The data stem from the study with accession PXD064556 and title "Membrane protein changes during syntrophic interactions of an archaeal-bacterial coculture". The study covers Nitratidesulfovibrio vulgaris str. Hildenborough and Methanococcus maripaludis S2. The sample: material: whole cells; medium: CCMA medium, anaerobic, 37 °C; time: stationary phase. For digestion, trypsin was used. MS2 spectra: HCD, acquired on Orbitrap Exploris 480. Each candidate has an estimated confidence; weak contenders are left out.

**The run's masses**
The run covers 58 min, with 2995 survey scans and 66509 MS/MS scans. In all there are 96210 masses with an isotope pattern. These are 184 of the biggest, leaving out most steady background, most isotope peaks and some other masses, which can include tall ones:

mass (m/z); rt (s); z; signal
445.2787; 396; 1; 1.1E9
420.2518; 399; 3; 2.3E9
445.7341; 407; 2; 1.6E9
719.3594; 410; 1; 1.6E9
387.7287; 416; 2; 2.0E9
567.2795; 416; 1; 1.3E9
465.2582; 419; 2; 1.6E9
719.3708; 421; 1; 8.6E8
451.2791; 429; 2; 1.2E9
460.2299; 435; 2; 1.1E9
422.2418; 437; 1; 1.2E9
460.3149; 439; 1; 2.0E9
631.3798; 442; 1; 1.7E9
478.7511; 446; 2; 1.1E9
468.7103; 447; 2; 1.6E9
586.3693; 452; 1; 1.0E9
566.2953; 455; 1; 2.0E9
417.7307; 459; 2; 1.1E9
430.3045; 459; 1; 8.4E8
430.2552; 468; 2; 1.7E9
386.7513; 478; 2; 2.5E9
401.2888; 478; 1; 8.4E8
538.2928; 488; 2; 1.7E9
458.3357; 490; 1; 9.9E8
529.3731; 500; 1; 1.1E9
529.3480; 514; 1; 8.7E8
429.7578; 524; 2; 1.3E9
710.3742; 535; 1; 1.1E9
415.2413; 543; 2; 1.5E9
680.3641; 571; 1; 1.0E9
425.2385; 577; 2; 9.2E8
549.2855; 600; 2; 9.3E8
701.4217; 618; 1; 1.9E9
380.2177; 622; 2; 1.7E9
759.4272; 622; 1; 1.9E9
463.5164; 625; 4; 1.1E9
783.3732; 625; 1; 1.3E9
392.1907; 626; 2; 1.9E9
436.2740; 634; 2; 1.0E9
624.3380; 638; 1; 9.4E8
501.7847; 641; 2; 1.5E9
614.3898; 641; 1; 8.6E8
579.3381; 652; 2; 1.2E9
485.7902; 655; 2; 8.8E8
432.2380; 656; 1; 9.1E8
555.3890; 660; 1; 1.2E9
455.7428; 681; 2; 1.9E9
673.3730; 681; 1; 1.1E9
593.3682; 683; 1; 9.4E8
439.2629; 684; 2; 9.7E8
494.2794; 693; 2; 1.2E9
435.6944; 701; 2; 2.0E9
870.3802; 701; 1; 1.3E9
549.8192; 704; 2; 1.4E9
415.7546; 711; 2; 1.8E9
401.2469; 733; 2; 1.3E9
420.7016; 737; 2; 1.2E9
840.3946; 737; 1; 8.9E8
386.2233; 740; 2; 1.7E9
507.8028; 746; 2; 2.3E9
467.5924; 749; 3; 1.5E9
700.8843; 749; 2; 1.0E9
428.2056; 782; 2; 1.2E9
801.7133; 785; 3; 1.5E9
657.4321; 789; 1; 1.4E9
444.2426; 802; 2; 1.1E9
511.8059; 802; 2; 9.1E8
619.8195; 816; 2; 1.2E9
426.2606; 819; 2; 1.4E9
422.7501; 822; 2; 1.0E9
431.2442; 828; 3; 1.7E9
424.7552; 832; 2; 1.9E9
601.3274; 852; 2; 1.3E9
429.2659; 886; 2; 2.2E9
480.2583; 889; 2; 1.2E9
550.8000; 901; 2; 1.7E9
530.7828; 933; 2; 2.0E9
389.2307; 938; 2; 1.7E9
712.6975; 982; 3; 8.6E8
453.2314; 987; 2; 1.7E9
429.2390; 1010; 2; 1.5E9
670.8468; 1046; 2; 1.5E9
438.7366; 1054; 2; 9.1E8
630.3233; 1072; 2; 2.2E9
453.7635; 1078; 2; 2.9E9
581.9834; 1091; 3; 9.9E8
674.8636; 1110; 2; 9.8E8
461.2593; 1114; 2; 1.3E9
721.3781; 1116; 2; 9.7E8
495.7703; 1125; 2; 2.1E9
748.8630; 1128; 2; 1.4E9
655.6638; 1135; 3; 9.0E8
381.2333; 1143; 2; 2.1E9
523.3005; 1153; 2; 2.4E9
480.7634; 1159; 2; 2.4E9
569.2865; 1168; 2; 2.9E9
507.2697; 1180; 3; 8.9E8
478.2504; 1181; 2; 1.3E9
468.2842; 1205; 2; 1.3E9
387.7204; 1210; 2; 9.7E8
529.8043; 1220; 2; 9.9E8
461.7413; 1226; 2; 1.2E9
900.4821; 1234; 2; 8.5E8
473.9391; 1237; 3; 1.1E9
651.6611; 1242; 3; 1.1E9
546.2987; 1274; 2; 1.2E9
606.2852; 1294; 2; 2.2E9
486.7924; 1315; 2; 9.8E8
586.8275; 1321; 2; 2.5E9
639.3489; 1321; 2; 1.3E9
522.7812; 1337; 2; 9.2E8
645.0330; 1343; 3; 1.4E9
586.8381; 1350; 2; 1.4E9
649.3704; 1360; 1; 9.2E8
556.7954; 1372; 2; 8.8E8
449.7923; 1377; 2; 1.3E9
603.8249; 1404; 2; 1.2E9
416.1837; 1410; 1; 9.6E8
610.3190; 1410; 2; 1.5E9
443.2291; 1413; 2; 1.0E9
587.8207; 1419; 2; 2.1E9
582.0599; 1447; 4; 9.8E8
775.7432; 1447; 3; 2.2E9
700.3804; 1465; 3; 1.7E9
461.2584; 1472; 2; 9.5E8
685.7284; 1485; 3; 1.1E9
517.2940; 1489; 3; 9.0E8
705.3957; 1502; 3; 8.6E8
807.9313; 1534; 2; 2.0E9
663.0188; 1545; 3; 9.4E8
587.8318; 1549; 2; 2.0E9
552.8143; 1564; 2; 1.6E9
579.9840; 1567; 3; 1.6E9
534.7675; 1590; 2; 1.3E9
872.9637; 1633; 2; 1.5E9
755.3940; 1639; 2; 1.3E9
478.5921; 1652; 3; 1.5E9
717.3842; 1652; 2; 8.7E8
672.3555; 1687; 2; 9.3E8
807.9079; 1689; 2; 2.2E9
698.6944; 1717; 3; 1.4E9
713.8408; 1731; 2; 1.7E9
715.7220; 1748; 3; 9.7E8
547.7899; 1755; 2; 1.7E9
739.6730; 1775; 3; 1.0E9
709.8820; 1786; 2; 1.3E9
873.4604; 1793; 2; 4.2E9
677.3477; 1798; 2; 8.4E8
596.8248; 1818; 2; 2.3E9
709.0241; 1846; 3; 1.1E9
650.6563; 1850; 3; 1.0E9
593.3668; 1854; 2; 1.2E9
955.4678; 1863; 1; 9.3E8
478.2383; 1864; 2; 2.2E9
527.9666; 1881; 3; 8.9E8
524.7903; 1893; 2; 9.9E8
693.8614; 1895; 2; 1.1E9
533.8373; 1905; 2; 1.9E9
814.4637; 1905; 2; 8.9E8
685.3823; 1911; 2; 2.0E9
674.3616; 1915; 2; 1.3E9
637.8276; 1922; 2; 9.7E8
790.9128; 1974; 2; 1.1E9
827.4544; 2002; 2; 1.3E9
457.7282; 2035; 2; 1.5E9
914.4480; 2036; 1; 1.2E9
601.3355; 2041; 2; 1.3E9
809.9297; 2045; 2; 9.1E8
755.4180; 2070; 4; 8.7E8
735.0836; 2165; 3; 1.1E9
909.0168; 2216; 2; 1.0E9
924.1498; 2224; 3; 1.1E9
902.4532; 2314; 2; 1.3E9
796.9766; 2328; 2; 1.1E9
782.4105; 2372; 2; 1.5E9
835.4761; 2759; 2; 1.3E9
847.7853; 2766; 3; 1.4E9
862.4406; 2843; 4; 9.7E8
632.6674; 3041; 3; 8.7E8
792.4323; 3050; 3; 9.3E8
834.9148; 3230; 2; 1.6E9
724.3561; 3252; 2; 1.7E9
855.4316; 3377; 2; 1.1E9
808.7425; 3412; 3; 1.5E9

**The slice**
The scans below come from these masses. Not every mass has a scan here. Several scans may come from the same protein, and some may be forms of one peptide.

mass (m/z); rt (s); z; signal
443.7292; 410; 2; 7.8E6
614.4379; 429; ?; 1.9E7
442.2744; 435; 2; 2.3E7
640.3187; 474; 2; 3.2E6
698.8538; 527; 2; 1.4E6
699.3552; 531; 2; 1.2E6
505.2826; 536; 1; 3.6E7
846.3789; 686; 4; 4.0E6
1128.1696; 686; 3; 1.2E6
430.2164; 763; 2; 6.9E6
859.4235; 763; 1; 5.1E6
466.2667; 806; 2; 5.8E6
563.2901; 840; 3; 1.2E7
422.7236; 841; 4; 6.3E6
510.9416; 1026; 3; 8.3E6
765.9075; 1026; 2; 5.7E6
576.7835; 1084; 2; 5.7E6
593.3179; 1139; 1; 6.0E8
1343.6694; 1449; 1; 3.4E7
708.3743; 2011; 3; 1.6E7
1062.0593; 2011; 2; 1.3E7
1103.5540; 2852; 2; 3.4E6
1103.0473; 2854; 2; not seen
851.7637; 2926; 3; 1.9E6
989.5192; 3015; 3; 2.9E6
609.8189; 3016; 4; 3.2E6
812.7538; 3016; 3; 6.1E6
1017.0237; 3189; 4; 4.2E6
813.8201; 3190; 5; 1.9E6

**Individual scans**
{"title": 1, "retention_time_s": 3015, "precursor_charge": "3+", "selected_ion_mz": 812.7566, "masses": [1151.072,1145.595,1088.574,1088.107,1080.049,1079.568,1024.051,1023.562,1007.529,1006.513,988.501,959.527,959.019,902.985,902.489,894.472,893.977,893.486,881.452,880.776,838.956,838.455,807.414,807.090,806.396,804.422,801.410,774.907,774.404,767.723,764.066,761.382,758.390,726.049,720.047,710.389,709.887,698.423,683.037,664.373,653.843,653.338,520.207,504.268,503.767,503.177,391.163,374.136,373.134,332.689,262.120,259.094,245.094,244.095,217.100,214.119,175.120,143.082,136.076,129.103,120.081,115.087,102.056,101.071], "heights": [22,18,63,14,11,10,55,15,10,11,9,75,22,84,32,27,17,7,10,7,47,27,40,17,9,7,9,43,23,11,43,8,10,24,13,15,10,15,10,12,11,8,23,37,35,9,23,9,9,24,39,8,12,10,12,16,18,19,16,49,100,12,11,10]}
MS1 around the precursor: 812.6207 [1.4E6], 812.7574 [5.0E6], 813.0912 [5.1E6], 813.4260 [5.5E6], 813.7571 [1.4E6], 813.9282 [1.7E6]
Sequences that fit:
1. FNEEIQKEIIADVQDWFRR: 99%
From: Formylmethanofuran dehydrogenase, subunit A (fmdA, Q6LZW4, Methanococcus maripaludis)
Matched peaks:
Q immonium 101.071
E immonium 102.056
F immonium 120.081
y(1) 175.120
b(2)-NH3 245.094
b(2) 262.120
y(4)++ 332.689
internal NEE 373.134
b(3)-NH3 374.136
b(3) 391.163
b(4)-NH3 503.177
y(7)++ 503.767
y(7)++ M+1 504.268
b(4) 520.207
y(10)++ 653.338
y(10)++ M+1 653.843
y(4) 664.373
y(11)++ 709.887
y(11)++ M+1 710.389
y(5)-H2O 761.382
y(12)++ 774.404
y(13)++ 838.455
y(13)++ M+1 838.956
y(14)-H2O++ 893.486
y(14)-NH3++ 893.977
y(14)-NH3++ M+1 894.472
y(14)++ 902.489
y(15)++ 959.019
y(7)-H2O 988.501
y(7) 1006.513
y(16)++ 1023.562
y(17)-NH3++ 1079.568

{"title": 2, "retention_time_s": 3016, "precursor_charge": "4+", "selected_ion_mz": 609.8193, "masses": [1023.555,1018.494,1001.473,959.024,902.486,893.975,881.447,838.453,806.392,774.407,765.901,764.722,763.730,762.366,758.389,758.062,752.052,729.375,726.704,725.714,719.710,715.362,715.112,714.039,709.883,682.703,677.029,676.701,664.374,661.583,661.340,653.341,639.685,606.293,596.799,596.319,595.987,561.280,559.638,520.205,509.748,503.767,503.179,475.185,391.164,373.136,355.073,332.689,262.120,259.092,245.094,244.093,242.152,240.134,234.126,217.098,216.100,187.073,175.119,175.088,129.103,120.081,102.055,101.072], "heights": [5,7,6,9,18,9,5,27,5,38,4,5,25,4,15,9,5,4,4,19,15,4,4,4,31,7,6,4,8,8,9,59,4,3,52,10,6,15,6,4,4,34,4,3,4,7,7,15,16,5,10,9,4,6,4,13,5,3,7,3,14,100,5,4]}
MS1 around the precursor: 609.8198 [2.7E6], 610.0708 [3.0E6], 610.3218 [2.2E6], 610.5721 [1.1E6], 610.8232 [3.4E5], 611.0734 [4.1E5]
The same neutral mass as scan 1, at another charge and at about the same time. The peaks in common include that scan's y(7)++, y(10)++, y(11)++, y(12)++, y(13)++, y(14)++, y(15)++ and y(16)++.
Sequences that fit:
1. FNEEIQKEIIADVQDWFRR: 99%
From: Formylmethanofuran dehydrogenase, subunit A (fmdA, Q6LZW4, Methanococcus maripaludis)
Matched peaks:
Q immonium 101.072
E immonium 102.055
F immonium 120.081
y(1) 175.119
internal AD 187.073
internal NE-CO 216.100
a(2) 234.126
internal IQ 242.152
internal NE 244.093
b(2)-NH3 245.094
internal EE 259.092
b(2) 262.120
y(4)++ 332.689
internal NEE 373.136
b(3) 391.164
b(4)-NH3 503.179
y(7)++ 503.767
b(8)++ 509.748
b(4) 520.205
y(8)++ 561.280
y(9)++ 596.799
y(15)+++ 639.685
y(10)++ 653.341
y(4) 664.374
y(16)+++ 682.703
y(11)++ 709.883
y(17)+++ 725.714
y(5)-NH3 762.366
y(18)+++ 763.730
y(12)++ 774.407
y(13)++ 838.453
y(14)-NH3++ 893.975
y(14)++ 902.486
y(15)++ 959.024
b(8) 1018.494
y(16)++ 1023.555

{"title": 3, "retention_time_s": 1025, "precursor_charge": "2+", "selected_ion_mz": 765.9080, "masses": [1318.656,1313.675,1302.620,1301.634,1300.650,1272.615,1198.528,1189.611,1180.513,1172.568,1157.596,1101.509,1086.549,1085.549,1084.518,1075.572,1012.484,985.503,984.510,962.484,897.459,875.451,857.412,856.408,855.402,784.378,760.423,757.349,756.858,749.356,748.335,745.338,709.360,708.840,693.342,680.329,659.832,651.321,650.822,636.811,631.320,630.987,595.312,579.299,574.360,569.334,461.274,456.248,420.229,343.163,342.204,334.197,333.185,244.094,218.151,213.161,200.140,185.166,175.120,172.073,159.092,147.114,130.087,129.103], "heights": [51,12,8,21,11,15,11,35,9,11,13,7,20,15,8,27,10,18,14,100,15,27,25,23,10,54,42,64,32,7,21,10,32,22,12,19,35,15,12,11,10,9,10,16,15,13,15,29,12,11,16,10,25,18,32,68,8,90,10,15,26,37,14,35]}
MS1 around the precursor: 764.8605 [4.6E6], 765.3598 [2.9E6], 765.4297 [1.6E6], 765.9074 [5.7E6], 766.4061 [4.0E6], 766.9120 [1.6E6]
Sequences that fit:
1. IVENLSDGELKDAK: 99%
From: Formylmethanofuran dehydrogenase, subunit A (fmdA, Q6LZW4, Methanococcus maripaludis)
Matched peaks:
y(1)-H2O 129.103
y(1)-NH3 130.087
y(1) 147.114
a(2) 185.166
y(2)-H2O 200.140
b(2) 213.161
y(2) 218.151
internal EN 244.094
b(3) 342.204
internal VEN 343.163
b(4) 456.248
y(4) 461.274
b(5) 569.334
y(5) 574.360
y(11)++ 595.312
y(12)-H2O++ 650.822
y(12)-NH3++ 651.321
y(12)++ 659.832
y(13)++ 709.360
y(7) 760.423
y(8) 875.451
y(9) 962.484
y(10) 1075.572
y(11) 1189.611
y(12)-H2O 1300.650
y(12)-NH3 1301.634
b(12) 1313.675
y(12) 1318.656

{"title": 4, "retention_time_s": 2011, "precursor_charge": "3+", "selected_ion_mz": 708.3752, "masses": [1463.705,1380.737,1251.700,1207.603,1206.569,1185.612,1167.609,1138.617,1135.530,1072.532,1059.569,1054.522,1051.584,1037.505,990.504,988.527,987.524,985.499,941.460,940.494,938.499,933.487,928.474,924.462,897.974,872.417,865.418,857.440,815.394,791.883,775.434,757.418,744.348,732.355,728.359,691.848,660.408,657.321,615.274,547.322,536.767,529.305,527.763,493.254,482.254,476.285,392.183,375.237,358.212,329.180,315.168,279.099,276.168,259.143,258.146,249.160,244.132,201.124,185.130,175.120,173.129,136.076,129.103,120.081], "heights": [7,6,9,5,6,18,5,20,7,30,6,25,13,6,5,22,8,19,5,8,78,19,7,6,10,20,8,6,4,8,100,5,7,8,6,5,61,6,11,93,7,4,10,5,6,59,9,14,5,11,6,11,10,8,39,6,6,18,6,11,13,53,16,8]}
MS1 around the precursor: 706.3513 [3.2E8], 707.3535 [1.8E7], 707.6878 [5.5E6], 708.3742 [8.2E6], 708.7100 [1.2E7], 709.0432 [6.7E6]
Sequences that fit:
1. SGLAGNDKELSLYDLATVTR: 99%
From: Formylmethanofuran dehydrogenase, subunit A (fmdA, Q6LZW4, Methanococcus maripaludis)
Matched peaks:
Y immonium 136.076
internal LS-CO 173.129
y(1) 175.120
internal LA 185.130
internal LS 201.124
internal DK 244.132
b(3) 258.146
y(2)-NH3 259.143
y(2) 276.168
internal YD 279.099
b(4) 329.180
y(3)-NH3 358.212
y(3) 375.237
internal LYD 392.183
y(4) 476.285
b(10)++ 493.254
b(11)-H2O++ 527.763
b(11)++ 536.767
y(5) 547.322
b(7) 615.274
y(6) 660.408
b(14)++ 732.355
y(7)-H2O 757.418
y(7) 775.434
b(9) 872.417
y(16)++ 897.974
y(17)++ 933.487
y(8) 938.499
b(10) 985.499
y(9) 1051.584
b(11)-H2O 1054.522
b(11) 1072.532
y(10) 1138.617
b(12)-H2O 1167.609
b(12) 1185.612
y(11) 1251.700
y(12) 1380.737
b(14) 1463.705

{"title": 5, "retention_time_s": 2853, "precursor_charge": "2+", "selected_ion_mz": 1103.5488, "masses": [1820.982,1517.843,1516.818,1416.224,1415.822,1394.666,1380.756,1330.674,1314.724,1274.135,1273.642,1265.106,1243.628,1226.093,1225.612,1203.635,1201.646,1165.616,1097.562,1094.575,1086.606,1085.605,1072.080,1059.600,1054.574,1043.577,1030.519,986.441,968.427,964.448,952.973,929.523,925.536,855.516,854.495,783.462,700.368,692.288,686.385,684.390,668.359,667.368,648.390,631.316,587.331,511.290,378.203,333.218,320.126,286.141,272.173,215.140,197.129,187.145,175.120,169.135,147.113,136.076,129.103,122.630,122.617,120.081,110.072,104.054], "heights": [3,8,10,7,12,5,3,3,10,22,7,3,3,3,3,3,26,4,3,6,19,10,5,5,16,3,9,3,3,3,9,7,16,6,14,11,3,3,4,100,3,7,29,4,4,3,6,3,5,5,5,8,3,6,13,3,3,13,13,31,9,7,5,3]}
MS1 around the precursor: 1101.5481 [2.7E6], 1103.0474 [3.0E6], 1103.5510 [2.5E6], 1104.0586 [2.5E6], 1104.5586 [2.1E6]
Sequences that fit:
1. YSSMGYTTLFEAAVPPMLAR selected as M+1: 99%
From: Formylmethanofuran dehydrogenase, subunit A (fmdA, Q6LZW4, Methanococcus maripaludis)
Matched peaks:
M immonium 104.054
F immonium 120.081
Y immonium 136.076
internal VP-CO 169.135
y(1) 175.120
internal TL-CO 187.145
internal VP 197.129
internal TL 215.140
b(3)-H2O 320.126
y(5) 587.331
y(6)-NH3 667.368
y(6) 684.390
y(7) 783.462
y(8) 854.495
y(9) 925.536
b(9)-H2O 986.441
y(10) 1054.574
y(11) 1201.646
y(12) 1314.724
y(14) 1516.818

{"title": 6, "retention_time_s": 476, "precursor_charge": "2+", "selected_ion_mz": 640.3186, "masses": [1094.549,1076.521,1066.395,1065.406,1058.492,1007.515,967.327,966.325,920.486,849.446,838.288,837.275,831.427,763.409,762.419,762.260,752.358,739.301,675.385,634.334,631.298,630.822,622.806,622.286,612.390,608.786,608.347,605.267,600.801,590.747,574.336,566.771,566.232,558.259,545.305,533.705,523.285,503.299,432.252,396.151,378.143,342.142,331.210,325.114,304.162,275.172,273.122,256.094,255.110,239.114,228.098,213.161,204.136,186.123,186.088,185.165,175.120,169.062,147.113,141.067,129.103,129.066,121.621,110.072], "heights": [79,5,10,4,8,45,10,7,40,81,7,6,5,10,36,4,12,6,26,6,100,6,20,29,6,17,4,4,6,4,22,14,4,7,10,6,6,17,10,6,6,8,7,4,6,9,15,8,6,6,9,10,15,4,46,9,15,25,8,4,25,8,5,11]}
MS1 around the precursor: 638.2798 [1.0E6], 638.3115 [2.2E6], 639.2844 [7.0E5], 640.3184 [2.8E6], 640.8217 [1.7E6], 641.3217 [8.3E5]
Sequences that fit:
1. GQSSASSTAATGVR: 99%
From: Conserved domain protein (DVU_1019, Q72DB0, Nitratidesulfovibrio vulgaris)
Matched peaks:
b(2)-NH3 169.062
y(1) 175.120
b(2) 186.088
b(3)-H2O 255.110
b(3)-NH3 256.094
b(3) 273.122
y(3) 331.210
b(4)-H2O 342.142
y(4) 432.252
y(5) 503.299
y(6) 574.336
b(7) 605.267
y(7) 675.385
y(8) 762.419
y(9)-H2O 831.427
y(9) 849.446
y(10) 920.486
y(11) 1007.515
y(12)-H2O 1076.521
y(12) 1094.549

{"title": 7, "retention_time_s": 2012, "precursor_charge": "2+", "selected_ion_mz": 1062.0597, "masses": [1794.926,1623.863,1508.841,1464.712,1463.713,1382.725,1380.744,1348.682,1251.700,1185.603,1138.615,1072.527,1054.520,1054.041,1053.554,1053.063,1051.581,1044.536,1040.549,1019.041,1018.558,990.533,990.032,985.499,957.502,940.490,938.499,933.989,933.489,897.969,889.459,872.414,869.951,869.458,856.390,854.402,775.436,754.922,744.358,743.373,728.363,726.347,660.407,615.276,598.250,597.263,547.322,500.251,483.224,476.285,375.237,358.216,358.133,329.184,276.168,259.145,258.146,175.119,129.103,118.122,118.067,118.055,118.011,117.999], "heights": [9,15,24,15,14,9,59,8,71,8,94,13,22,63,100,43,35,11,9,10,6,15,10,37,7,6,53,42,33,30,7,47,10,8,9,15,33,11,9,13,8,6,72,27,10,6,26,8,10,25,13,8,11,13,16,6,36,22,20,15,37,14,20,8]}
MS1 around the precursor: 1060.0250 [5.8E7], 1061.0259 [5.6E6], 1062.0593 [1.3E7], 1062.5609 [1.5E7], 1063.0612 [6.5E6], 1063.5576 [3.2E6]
Same neutral mass as scan 4, in a different charge state and at about the same time. Shared peaks include that scan's y(7), y(8), y(9), y(10), y(11), y(12), y(16)++ and y(17)++.
Sequences that fit:
1. SGLAGNDKELSLYDLATVTR: 99%
From: Formylmethanofuran dehydrogenase, subunit A (fmdA, Q6LZW4, Methanococcus maripaludis)
Matched peaks:
y(1) 175.119
b(3) 258.146
y(2) 276.168
b(4) 329.184
y(3) 375.237
y(4) 476.285
b(6)-NH3 483.224
b(6) 500.251
y(5) 547.322
b(7)-H2O 597.263
b(7)-NH3 598.250
b(7) 615.276
y(6) 660.407
b(8)-NH3 726.347
b(8) 743.373
y(13)++ 754.922
y(7) 775.436
b(9)-H2O 854.402
y(15)++ 869.458
b(9) 872.414
y(16)-NH3++ 889.459
y(16)++ 897.969
y(17)++ 933.489
y(17)++ M+1 933.989
y(8) 938.499
a(10) 957.502
b(10) 985.499
y(18)++ 990.032
y(18)++ M+1 990.533
a(11) 1044.536
y(9) 1051.581
p-NH3++ 1053.554
b(11)-H2O 1054.520
b(11) 1072.527
y(10) 1138.615
y(11) 1251.700
b(13) 1348.682
y(12) 1380.744
b(14) 1463.713
b(14) M+1 1464.712
y(13) 1508.841
y(14) 1623.863
y(16) 1794.926

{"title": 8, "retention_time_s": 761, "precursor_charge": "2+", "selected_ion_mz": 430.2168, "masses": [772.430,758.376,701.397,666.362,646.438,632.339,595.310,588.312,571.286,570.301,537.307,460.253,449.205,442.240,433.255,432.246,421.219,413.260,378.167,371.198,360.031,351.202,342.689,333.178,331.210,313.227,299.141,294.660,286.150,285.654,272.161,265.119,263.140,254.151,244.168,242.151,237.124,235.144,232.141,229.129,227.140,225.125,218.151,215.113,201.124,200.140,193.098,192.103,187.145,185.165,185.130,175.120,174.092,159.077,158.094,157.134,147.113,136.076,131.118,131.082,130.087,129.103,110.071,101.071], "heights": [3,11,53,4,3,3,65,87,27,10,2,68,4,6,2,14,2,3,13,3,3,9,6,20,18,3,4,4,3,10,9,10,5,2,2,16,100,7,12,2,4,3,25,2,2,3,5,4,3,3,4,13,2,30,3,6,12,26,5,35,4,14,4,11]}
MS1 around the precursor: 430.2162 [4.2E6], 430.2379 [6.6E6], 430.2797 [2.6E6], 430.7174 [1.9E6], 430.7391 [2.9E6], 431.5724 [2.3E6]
Sequences that fit:
1. TYYVDAK: 99%
From: Formylmethanofuran dehydrogenase, subunit A (fmdA, Q6LZW4, Methanococcus maripaludis)
Matched peaks:
y(1)-H2O 129.103
y(1)-NH3 130.087
Y immonium 136.076
y(1) 147.113
y(2)-H2O 200.140
y(2)-NH3 201.124
y(2) 218.151
a(2) 237.124
b(2) 265.119
y(3) 333.178
internal YVD 378.167
y(4) 432.246
internal YVDA 449.205
y(5) 595.310
y(6) 758.376

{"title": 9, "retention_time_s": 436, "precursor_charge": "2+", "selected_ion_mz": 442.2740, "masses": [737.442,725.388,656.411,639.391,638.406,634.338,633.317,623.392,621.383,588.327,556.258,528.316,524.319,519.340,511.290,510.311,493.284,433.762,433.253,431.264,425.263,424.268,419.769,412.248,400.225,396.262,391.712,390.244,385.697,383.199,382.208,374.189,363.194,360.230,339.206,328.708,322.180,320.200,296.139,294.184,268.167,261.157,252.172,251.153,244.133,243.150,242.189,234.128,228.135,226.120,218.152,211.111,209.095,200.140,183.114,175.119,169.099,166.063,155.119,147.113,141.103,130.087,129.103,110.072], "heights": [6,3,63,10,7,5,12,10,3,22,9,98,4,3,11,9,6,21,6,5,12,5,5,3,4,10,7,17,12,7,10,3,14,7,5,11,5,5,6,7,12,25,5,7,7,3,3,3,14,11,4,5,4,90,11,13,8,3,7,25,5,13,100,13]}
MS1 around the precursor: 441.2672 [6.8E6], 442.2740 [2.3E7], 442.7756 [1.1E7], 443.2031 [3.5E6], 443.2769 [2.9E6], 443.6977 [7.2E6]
Sequences that fit:
1. NIKPAVNK: 99%
From: Formylmethanofuran dehydrogenase, subunit A (fmdA, Q6LZW4, Methanococcus maripaludis)
Matched peaks:
y(1)-H2O 129.103
y(1)-NH3 130.087
internal PA-CO 141.103
y(1) 147.113
internal PA 169.099
a(2) 200.140
b(2)-NH3 211.111
b(2) 228.135
internal IK 242.189
y(2)-NH3 244.133
y(2) 261.157
internal PAV 268.167
y(6)-NH3++ 320.200
y(6)++ 328.708
b(3)-NH3 339.206
y(3) 360.230
internal PAVN 382.208
internal KPAV 396.262
y(4) 431.264
p-NH3++ 433.762
y(5)-NH3 511.290
b(5) 524.319
y(5) 528.316
b(6) 623.392
y(6)-NH3 639.391
y(6) 656.411
b(7) 737.442

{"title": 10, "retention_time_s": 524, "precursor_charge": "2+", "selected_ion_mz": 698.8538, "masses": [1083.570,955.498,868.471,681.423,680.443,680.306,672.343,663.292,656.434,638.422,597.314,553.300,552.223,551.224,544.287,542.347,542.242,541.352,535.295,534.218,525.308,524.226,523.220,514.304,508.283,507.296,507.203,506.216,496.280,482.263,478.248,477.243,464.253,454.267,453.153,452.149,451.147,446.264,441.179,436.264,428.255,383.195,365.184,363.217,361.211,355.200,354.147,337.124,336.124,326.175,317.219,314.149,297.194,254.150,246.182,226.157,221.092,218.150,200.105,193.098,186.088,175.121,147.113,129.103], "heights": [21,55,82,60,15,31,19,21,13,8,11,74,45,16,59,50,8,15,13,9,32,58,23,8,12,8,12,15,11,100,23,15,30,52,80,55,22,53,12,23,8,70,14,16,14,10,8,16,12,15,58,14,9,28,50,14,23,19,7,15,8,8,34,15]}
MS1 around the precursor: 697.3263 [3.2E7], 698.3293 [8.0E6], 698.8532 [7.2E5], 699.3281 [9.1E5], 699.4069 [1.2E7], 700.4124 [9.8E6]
Sequences that fit:
1. GGAQQSPVQPSGQR: 99%
From: Conserved domain protein (DVU_1019, Q72DB0, Nitratidesulfovibrio vulgaris)
Matched peaks:
y(1) 175.121
b(3) 186.088
b(4) 314.149
y(9)++ 478.248
y(5) 544.287
y(11)-H2O++ 597.314
y(6) 672.343
y(8) 868.471
y(9) 955.498
y(10) 1083.570

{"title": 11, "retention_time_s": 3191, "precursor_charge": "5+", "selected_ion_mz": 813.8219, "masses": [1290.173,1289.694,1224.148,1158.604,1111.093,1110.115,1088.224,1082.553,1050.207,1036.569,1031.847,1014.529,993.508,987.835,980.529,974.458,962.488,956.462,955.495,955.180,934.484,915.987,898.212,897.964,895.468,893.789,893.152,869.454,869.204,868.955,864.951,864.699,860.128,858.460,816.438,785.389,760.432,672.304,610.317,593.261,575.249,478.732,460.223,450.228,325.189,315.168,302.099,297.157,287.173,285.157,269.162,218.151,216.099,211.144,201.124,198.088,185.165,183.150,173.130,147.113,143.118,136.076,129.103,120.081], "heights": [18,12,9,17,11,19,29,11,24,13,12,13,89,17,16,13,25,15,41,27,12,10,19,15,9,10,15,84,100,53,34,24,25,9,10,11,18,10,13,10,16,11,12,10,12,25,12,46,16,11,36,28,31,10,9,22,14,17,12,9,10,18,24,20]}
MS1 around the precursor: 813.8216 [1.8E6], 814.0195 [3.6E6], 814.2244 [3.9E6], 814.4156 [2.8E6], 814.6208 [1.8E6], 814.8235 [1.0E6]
Relative to scan 3, the neutral mass is about 2534.27 Da heavier. Recurring here: that scan's y(1), y(2), y(7) and y(9).
Sequences that fit:
1. GGTVYDPLNGIDGEVMDIFIKDGKIVENLSDGELKDAK: 99%
From: Formylmethanofuran dehydrogenase, subunit A (fmdA, Q6LZW4, Methanococcus maripaludis)
Matched peaks:
F immonium 120.081
y(1)-H2O 129.103
Y immonium 136.076
y(1) 147.113
internal PL-CO 183.150
b(3)-H2O 198.088
y(2)-NH3 201.124
internal PL 211.144
b(3) 216.099
y(2) 218.151
internal LNG 285.157
a(4) 287.173
b(4)-H2O 297.157
internal DGE 302.099
b(4) 315.168
internal PLN 325.189
b(5)-H2O 460.223
b(6)-H2O 575.249
b(6) 593.261
b(7)-H2O 672.304
y(7) 760.432
b(8)-H2O 785.389
y(22)+++ 816.438
y(16)++ 858.460
y(23)+++ 860.128
y(24)+++ 893.152
y(17)++ 915.987
y(26)+++ 955.180
b(10)-H2O 956.462
y(9) 962.488
b(10) 974.458
y(27)+++ 993.508
y(19)++ 1036.569
y(29)+++ 1050.207
y(30)+++ 1088.224
y(20)++ 1110.115
y(22)++ 1224.148
y(23)++ 1289.694

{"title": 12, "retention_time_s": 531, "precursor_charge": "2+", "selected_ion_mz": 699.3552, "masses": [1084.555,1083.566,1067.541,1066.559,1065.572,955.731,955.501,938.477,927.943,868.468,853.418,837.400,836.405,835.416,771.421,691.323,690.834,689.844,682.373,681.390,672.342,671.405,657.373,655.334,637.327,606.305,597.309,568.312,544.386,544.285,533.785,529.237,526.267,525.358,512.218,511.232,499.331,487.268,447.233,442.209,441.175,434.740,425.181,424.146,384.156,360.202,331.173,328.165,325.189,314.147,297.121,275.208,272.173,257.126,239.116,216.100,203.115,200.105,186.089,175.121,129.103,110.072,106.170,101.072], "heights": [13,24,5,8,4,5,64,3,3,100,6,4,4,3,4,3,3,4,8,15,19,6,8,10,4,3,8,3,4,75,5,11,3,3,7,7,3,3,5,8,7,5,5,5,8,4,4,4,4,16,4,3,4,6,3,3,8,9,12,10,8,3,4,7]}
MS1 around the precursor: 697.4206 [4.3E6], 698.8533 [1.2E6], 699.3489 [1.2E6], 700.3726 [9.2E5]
Sequences that fit:
1. GGAQQSPVQPSGQR selected as M+1: 99%
From: Conserved domain protein (DVU_1019, Q72DB0, Nitratidesulfovibrio vulgaris)
Matched peaks:
Q immonium 101.072
y(1) 175.121
b(3) 186.089
internal AQ 200.105
internal QS 216.100
internal QQ 257.126
b(4)-NH3 297.121
b(4) 314.147
internal PVQ 325.189
internal AQQ 328.165
y(3) 360.202
b(5)-NH3 425.181
y(8)++ 434.740
b(5) 442.209
y(4) 447.233
b(6)-H2O 511.232
b(6)-NH3 512.218
y(5)-H2O 526.267
b(6) 529.237
y(5) 544.285
y(11)-H2O++ 597.309
y(11)++ 606.305
y(6) 672.342
p-H2O++ 689.844
y(7) 771.421
b(9)-H2O 835.416
b(9)-NH3 836.405
b(9) 853.418
y(8) 868.468
y(9)-NH3 938.477
y(9) 955.501
y(10) 1083.566

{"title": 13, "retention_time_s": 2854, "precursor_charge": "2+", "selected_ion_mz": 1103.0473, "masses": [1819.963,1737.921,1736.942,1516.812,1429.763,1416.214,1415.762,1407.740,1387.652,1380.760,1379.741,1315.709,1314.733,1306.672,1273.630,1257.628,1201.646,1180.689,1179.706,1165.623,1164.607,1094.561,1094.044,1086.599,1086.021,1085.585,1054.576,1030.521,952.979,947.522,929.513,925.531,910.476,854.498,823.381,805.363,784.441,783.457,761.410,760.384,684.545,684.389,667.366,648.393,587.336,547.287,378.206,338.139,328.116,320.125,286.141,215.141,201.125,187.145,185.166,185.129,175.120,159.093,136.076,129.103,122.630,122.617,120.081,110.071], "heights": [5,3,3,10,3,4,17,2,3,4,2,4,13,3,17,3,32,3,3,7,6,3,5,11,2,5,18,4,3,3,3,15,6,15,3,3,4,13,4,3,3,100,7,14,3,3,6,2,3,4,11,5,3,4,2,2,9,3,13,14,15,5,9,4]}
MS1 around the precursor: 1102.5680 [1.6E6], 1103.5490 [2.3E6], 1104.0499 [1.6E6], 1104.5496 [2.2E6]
Sequences that fit:
1. YSSMGYTTLFEAAVPPMLAR: 99%
From: Formylmethanofuran dehydrogenase, subunit A (fmdA, Q6LZW4, Methanococcus maripaludis)
Matched peaks:
F immonium 120.081
Y immonium 136.076
y(1) 175.120
internal LA 185.129
internal TL-CO 187.145
internal TL 215.141
b(3)-H2O 320.125
b(3) 338.139
y(5) 587.336
y(6)-NH3 667.366
y(6) 684.389
y(7) 783.457
y(8) 854.498
y(9) 925.531
y(10) 1054.576
p-H2O++ 1094.044
y(11) 1201.646
y(12) 1314.733
y(13) 1415.762
y(14) 1516.812

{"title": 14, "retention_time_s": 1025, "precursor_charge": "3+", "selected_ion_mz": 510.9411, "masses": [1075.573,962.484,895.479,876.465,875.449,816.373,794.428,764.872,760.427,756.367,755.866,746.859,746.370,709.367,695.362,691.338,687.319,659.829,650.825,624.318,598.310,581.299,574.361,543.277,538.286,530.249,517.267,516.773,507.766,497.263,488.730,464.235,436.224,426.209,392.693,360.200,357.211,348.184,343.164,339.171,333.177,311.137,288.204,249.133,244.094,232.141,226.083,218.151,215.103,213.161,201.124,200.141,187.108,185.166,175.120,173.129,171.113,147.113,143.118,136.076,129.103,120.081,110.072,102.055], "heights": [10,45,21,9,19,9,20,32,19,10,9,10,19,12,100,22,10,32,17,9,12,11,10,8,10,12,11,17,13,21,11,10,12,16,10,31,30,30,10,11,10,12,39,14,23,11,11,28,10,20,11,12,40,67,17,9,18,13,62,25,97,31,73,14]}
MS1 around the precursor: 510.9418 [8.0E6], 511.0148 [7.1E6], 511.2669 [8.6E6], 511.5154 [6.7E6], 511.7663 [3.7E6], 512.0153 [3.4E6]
Same neutral mass as scan 3, at another charge and at about the same time. Shared peaks include scan 3's y(2), y(5), y(7), y(8), y(9), y(10), y(12)++ and y(13)++.
Sequences that fit:
1. IVENLSDGELKDAK: 99%
From: Formylmethanofuran dehydrogenase, subunit A (fmdA, Q6LZW4, Methanococcus maripaludis)
Matched peaks:
E immonium 102.055
y(1)-H2O 129.103
y(1) 147.113
a(2) 185.166
y(2)-H2O 200.141
y(2)-NH3 201.124
b(2) 213.161
y(2) 218.151
y(3) 333.177
internal VEN 343.164
y(10)++ 538.286
y(5) 574.361
y(12)-H2O++ 650.825
y(12)++ 659.829
y(13)++ 709.367
y(7) 760.427
y(8) 875.449
y(9) 962.484
y(10) 1075.573
Likely interfering peptide: AVKDVFGYEHTVPTHQGR/4 at m/z 511.02, with b(2) 171.113, y(1) 175.120, y(2) 232.141, y(3) 360.200, y(4) 497.263, y(5) 598.310, y(6) 695.362, y(7) 794.428, y(8) 895.479

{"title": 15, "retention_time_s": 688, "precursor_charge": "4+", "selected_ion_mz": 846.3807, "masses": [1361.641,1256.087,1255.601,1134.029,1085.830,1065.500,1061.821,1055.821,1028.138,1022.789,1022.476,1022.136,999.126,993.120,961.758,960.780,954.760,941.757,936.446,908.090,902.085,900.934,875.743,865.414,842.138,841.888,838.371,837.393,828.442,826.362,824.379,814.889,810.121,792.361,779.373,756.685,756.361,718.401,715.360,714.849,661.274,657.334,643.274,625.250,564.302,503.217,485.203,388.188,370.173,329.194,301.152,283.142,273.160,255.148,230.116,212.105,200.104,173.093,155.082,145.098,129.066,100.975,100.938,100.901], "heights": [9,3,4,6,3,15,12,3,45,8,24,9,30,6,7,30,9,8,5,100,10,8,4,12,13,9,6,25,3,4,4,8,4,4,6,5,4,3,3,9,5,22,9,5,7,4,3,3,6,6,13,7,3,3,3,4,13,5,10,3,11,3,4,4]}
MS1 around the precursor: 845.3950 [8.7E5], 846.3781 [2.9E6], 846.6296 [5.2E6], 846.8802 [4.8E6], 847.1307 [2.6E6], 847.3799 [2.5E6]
Sequences that fit:
1. AGATSDGTPDGGEHSGNAATAEDGEGQGVEAARPSR: 99%
From: Conserved domain protein (DVU_1019, Q72DB0, Nitratidesulfovibrio vulgaris)
Matched peaks:
b(2) 129.066
internal AT-CO 145.098
internal AT-H2O 155.082
internal AT 173.093
b(3) 200.104
internal GAT-H2O 212.105
internal GAT 230.116
a(4) 273.160
b(4)-H2O 283.142
b(4) 301.152
y(6)++ 329.194
b(5)-H2O 370.173
b(5) 388.188
b(6)-H2O 485.203
b(6) 503.217
y(11)++ 564.302
b(8)-H2O 643.274
y(13)++ 657.334
b(8) 661.274
y(14)++ 714.849
y(23)+++ 756.361
y(15)++ 779.373
y(16)++ 814.889
y(26)+++ 837.393
p-H2O++++ 841.888
p-H2O++++ M+1 842.138
y(17)++ 865.414
y(18)++ 900.934
y(28)+++ 908.090
y(19)++ 936.446
y(29)+++ 941.757
y(30)+++ 960.780
y(31)+++ 999.126
y(32)+++ 1028.138
y(33)+++ 1061.821
y(22)++ 1065.500
y(23)++ 1134.029

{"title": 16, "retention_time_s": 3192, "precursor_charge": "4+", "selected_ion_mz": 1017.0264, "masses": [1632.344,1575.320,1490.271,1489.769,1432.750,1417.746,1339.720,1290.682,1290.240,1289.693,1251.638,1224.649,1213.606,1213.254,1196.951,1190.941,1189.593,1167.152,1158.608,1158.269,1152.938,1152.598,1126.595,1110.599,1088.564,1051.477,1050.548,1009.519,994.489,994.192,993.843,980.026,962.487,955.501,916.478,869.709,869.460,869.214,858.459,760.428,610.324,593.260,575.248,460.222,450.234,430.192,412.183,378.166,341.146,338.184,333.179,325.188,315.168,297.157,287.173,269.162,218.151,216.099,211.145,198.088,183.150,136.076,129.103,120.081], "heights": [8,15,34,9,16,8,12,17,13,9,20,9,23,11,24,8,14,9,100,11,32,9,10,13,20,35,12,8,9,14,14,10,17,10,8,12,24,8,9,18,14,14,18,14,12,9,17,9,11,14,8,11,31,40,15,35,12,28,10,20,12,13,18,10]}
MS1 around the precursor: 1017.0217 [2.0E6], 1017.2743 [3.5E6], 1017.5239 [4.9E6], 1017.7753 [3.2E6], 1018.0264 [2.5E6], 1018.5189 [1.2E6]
The same neutral mass as scan 11, at another charge and at about the same time. The peaks in common include that scan's b(3), b(4), b(6), y(2), y(7), y(9), y(16)++ and y(23)++.
Sequences that fit:
1. GGTVYDPLNGIDGEVMDIFIKDGKIVENLSDGELKDAK: 90%
From: Formylmethanofuran dehydrogenase, subunit A (fmdA, Q6LZW4, Methanococcus maripaludis)
Matched peaks:
F immonium 120.081
y(1)-H2O 129.103
Y immonium 136.076
b(3)-H2O 198.088
b(3) 216.099
y(2) 218.151
a(4) 287.173
b(4)-H2O 297.157
b(4) 315.168
internal PLN 325.188
y(3) 333.179
internal VYD 378.166
b(5)-H2O 460.222
b(6)-H2O 575.248
b(6) 593.260
internal PLNGID 610.324
y(7) 760.428
y(16)++ 858.459
b(26)+++ 916.478
y(9) 962.487
y(18)++ 980.026
y(32)+++ 1158.269
y(11) 1189.593
y(23)++ 1289.693
y(13) 1417.746
y(27)++ 1489.769

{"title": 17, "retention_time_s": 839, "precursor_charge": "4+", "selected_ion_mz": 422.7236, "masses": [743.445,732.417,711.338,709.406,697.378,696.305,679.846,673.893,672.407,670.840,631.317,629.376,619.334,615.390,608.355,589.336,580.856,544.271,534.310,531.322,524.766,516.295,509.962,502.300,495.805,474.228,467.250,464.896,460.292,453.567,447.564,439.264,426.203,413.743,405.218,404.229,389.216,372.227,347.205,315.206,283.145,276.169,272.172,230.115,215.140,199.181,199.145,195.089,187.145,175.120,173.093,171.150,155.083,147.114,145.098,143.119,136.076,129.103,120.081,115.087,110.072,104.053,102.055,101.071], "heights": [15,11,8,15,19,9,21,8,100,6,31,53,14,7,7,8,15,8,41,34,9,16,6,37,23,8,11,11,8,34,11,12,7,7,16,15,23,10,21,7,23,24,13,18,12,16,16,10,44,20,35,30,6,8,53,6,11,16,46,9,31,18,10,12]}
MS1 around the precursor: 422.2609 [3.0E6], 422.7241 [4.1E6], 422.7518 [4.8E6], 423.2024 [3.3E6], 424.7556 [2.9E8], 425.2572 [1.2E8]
Sequences that fit:
1. VVMPGGVDSHTHVAGPK: 99%
From: Formylmethanofuran dehydrogenase, subunit A (fmdA, Q6LZW4, Methanococcus maripaludis)
Matched peaks:
M immonium 104.053
H immonium 110.072
y(1)-H2O 129.103
y(1) 147.114
a(2) 171.150
b(2) 199.145
y(4) 372.227
internal PGGVD 426.203
y(14)+++ 453.567
y(9)++ 467.250
y(10)++ 524.766
y(6) 608.355
y(13)++ 631.317
y(14)-H2O++ 670.840
y(14)++ 679.846
y(7) 709.406
Likely interfering peptide: TAGLLGQGK/2 at m/z 422.75, with b(2) 173.093, b(3) 230.115, y(4) 389.216, y(5) 502.300, y(6) 615.390, y(7) 672.407, y(8) 743.445

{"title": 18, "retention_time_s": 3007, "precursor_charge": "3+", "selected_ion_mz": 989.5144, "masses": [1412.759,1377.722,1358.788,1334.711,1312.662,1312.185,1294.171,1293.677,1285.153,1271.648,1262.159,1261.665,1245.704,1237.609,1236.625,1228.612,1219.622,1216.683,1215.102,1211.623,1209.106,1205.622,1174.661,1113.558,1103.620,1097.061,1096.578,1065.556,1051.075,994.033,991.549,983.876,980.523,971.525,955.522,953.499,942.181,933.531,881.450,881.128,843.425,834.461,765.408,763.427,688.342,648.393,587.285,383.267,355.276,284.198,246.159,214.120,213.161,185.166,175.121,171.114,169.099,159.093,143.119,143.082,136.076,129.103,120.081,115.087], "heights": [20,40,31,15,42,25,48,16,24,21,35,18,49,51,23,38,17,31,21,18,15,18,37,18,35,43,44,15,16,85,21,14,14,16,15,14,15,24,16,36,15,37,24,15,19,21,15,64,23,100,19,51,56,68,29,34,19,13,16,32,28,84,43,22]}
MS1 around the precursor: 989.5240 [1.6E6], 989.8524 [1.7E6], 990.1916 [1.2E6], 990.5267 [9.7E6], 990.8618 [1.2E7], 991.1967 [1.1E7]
Sequences that fit:
1. VIMTTDNPNAGPFTKYPQLITWLMSK: 90%
From: Formylmethanofuran dehydrogenase, subunit A (fmdA, Q6LZW4, Methanococcus maripaludis)
Matched peaks:
F immonium 120.081
y(1)-H2O 129.103
Y immonium 136.076
W immonium 159.093
a(2) 185.166
b(2) 213.161
y(6) 765.408
y(16)++ 955.522
y(8) 991.549
y(19)++ 1096.578
y(10) 1216.683
b(22)-NH3++ 1236.625
y(22)++ 1261.665
y(22)++ M+1 1262.159
y(23)++ 1312.185

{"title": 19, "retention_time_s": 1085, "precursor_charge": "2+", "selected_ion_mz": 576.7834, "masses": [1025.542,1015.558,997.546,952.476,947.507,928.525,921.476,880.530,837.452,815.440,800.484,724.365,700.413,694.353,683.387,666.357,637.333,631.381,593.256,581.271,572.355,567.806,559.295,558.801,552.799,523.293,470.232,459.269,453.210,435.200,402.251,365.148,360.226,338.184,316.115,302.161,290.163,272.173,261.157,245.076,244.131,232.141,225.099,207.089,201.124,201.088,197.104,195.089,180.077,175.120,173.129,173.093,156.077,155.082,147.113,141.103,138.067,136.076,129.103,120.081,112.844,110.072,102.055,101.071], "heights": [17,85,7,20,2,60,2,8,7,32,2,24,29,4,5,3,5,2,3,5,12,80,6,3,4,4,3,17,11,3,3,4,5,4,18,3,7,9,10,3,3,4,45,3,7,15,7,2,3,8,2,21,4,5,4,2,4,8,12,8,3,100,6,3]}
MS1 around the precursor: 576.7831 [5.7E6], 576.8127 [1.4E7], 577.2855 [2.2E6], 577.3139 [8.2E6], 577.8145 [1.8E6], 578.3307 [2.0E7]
Sequences that fit:
1. AEDISNYVNK: 99%
From: Formylmethanofuran dehydrogenase, subunit A (fmdA, Q6LZW4, Methanococcus maripaludis)
Matched peaks:
E immonium 102.055
y(1)-H2O 129.103
Y immonium 136.076
y(1) 147.113
a(2) 173.093
b(2) 201.088
y(2)-NH3 244.131
y(2) 261.157
b(3) 316.115
y(3) 360.226
y(4) 523.293
y(5) 637.333
y(6) 724.365
y(7) 837.452
y(8) 952.476
Likely interfering peptide: HSLDQLGGIGR/2 at m/z 576.81, with y(1) 175.120, b(2) 225.099, y(2) 232.141, b(3) 338.184, b(4) 453.210, y(5) 459.269, y(6) 572.355, b(5) 581.271, b(6) 694.353, y(7) 700.413, y(8) 815.440, y(9) 928.525, y(10) 1015.558

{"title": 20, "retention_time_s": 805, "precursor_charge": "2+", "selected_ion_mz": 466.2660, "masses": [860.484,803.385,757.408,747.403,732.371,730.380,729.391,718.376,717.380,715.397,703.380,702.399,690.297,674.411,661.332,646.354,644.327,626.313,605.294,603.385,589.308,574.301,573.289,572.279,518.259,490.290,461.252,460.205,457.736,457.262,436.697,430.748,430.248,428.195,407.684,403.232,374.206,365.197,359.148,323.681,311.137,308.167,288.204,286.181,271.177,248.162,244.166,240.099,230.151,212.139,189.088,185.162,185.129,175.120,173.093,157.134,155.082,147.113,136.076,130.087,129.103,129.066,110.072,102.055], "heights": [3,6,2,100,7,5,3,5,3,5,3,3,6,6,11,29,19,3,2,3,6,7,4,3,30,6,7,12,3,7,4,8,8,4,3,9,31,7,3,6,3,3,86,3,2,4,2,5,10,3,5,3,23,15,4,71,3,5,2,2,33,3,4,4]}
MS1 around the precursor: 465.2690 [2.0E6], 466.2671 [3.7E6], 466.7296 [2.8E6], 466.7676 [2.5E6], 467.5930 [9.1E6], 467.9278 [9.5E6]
Sequences that fit: unknown

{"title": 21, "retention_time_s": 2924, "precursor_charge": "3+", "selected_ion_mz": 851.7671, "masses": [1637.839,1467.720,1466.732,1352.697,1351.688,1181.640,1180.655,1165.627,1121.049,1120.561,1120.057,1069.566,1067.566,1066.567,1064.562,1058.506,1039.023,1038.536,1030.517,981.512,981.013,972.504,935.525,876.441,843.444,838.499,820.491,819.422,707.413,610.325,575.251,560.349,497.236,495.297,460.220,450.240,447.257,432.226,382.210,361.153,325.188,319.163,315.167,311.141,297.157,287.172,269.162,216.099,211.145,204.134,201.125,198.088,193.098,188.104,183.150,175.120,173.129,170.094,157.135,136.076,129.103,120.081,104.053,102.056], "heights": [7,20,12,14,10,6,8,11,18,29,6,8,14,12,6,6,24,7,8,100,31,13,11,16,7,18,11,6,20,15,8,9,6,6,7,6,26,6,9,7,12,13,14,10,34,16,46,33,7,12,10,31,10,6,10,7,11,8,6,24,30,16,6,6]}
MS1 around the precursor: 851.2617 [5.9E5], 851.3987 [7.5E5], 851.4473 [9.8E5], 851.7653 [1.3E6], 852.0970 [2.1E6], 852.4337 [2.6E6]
Sequences that fit:
1. GGTVYDPLNGIDGEVMDIFIKDGK: 90%
From: Formylmethanofuran dehydrogenase, subunit A (fmdA, Q6LZW4, Methanococcus maripaludis)
Matched peaks:
E immonium 102.056
M immonium 104.053
F immonium 120.081
y(1)-H2O 129.103
Y immonium 136.076
internal TV-CO 173.129
internal PL-CO 183.150
a(3) 188.104
b(3)-H2O 198.088
internal TV 201.125
y(2) 204.134
internal PL 211.145
b(3) 216.099
a(4) 287.172
b(4)-H2O 297.157
b(4) 315.167
y(3) 319.163
internal PLN 325.188
internal PLNG 382.210
y(4) 447.257
b(5)-H2O 460.220
internal PLNGI 495.297
y(5) 560.349
b(6)-H2O 575.251
internal PLNGID 610.325
y(6) 707.413
y(7) 820.491
y(8) 935.525
y(18)-NH3++ 972.504
y(18)++ 981.013
y(19)++ 1038.536
y(9) 1066.567
y(9) M+1 1067.566
y(20)++ 1120.057
y(10) 1165.627
y(12) 1351.688
y(12) M+1 1352.697
y(13) 1466.732

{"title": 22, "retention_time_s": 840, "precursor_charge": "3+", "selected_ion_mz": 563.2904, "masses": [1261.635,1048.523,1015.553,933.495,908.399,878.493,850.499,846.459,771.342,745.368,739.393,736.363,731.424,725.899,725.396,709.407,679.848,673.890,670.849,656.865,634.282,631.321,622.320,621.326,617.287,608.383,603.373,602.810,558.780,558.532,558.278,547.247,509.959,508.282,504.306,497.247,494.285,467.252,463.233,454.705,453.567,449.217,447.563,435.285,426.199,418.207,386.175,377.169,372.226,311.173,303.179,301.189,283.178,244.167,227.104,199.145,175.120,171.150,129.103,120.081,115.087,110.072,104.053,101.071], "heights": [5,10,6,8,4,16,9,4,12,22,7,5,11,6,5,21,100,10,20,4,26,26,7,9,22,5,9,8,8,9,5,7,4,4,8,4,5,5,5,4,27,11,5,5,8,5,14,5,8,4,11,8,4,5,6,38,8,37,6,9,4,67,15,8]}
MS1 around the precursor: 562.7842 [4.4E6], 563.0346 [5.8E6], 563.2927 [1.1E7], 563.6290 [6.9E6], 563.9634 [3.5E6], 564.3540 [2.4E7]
The same neutral mass as scan 17, in a different charge state and at about the same time. Recurring here: that scan's b(2), y(4), y(7), y(9)++, y(13)++, y(14)++ and y(14)+++.
Sequences that fit:
1. VVMPGGVDSHTHVAGPK: 90%
From: Formylmethanofuran dehydrogenase, subunit A (fmdA, Q6LZW4, Methanococcus maripaludis)
Matched peaks:
M immonium 104.053
H immonium 110.072
y(1)-H2O 129.103
a(2) 171.150
b(2) 199.145
y(2) 244.167
y(3)-H2O 283.178
y(3) 301.189
internal PGGV 311.173
y(4) 372.226
internal PGGVD 426.199
y(14)+++ 453.567
y(9)++ 467.252
y(15)+++ 497.247
y(12)++ 602.810
y(13)-H2O++ 622.320
y(13)++ 631.321
y(14)-H2O++ 670.849
y(14)++ 679.848
y(7) 709.407
y(15)-H2O++ 736.363
y(15)++ 745.368
y(8) 846.459
y(9) 933.495
y(10) 1048.523
y(13) 1261.635
Likely interfering peptide: RIYAVQFHPEVHHSEDGAR/4 at m/z 562.78, with y(1) 175.120, y(3) 303.179, y(4) 418.207, y(5) 547.247, y(6) 634.282, b(6) 731.424, y(7) 771.342, b(7) 878.493, y(8) 908.399, b(8) 1015.553

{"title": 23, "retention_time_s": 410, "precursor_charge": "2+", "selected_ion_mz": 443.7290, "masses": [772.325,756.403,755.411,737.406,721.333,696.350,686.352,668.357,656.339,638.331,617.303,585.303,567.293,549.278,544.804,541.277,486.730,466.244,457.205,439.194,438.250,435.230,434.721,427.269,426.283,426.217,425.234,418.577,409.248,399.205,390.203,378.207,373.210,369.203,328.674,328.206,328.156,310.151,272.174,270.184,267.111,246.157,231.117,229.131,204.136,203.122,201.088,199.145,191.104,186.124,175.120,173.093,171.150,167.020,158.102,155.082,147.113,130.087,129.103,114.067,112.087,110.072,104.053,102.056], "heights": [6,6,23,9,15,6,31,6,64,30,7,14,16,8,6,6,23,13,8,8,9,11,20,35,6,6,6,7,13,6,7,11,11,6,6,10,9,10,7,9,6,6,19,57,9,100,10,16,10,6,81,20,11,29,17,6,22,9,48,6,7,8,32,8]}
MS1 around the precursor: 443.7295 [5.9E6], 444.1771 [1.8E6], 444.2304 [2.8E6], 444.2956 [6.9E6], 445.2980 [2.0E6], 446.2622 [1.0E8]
Sequences that fit:
1. MVAKEHTA: 99%
From: Uncharacterized protein (DVU_2766, Q727T8, Nitratidesulfovibrio vulgaris)
Matched peaks:
E immonium 102.056
M immonium 104.053
H immonium 110.072
y(2)-H2O 173.093
y(2) 191.104
a(2) 203.122
b(2) 231.117
internal EH 267.111
y(3)-H2O 310.151
y(6)++ 328.674
y(7)-H2O++ 369.203
y(7)++ 378.207
b(7)-H2O++ 390.203
b(7)++ 399.205
p-H2O++ 434.721
y(4)-H2O 439.194
y(4) 457.205
internal AKEH 466.244
b(5)-H2O 541.277
y(5)-H2O 567.293
y(5) 585.303
y(6)-H2O 638.331
y(6) 656.339
a(6) 668.357
b(6) 696.350
y(7)-H2O 737.406
y(7) 755.411

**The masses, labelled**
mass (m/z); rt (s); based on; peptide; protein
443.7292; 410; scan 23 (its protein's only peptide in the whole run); MVAKEHTA; Uncharacterized protein (Q727T8) (rests on one peptide)
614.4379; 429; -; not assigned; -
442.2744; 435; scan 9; NIKPAVNK; fmdA
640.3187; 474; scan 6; GQSSASSTAATGVR; Conserved domain protein (Q72DB0)
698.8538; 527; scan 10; GGAQQSPVQPSGQR; Conserved domain protein (Q72DB0)
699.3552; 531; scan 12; GGAQQSPVQPSGQR selected as M+1; Conserved domain protein (Q72DB0)
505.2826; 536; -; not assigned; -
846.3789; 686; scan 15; AGATSDGTPDGGEHSGNAATAEDGEGQGVEAARPSR; Conserved domain protein (Q72DB0)
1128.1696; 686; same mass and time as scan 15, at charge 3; AGATSDGTPDGGEHSGNAATAEDGEGQGVEAARPSR; Conserved domain protein (Q72DB0)
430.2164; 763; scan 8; TYYVDAK; fmdA
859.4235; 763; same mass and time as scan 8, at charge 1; TYYVDAK; fmdA
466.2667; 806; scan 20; not assigned; -
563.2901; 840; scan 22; VVMPGGVDSHTHVAGPK; fmdA
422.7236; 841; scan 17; VVMPGGVDSHTHVAGPK; fmdA
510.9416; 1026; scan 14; IVENLSDGELKDAK; fmdA
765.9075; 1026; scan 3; IVENLSDGELKDAK; fmdA
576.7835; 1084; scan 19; AEDISNYVNK; fmdA
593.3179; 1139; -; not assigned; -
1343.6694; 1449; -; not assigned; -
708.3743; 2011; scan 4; SGLAGNDKELSLYDLATVTR; fmdA
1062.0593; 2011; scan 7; SGLAGNDKELSLYDLATVTR; fmdA
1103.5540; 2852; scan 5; YSSMGYTTLFEAAVPPMLAR selected as M+1; fmdA
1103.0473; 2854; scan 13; YSSMGYTTLFEAAVPPMLAR; fmdA
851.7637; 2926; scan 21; GGTVYDPLNGIDGEVMDIFIKDGK; fmdA
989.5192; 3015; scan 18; VIMTTDNPNAGPFTKYPQLITWLMSK; fmdA
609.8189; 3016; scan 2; FNEEIQKEIIADVQDWFRR; fmdA
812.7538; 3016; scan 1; FNEEIQKEIIADVQDWFRR; fmdA
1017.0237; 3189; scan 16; GGTVYDPLNGIDGEVMDIFIKDGKIVENLSDGELKDAK; fmdA
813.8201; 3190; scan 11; GGTVYDPLNGIDGEVMDIFIKDGKIVENLSDGELKDAK; fmdA

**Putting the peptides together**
- Scans 1, 2, 3, 4, 5, 7, 8, 9, 11, 13, 14, 16, 17, 18, 19, 21 and 22: 11 peptides of Formylmethanofuran dehydrogenase, subunit A (fmdA, Q6LZW4, Methanococcus maripaludis). These scans cover residues 8-45, 53-69, 110-129, 259-266, 307-316, 397-422, 440-459 and 531-556 of its 583 residues.
- Scans 6, 10, 12 and 15: 3 peptides of Conserved domain protein (DVU_1019, Q72DB0, Nitratidesulfovibrio vulgaris). These scans cover residues 148-161, 165-200 and 206-219 of its 406 residues.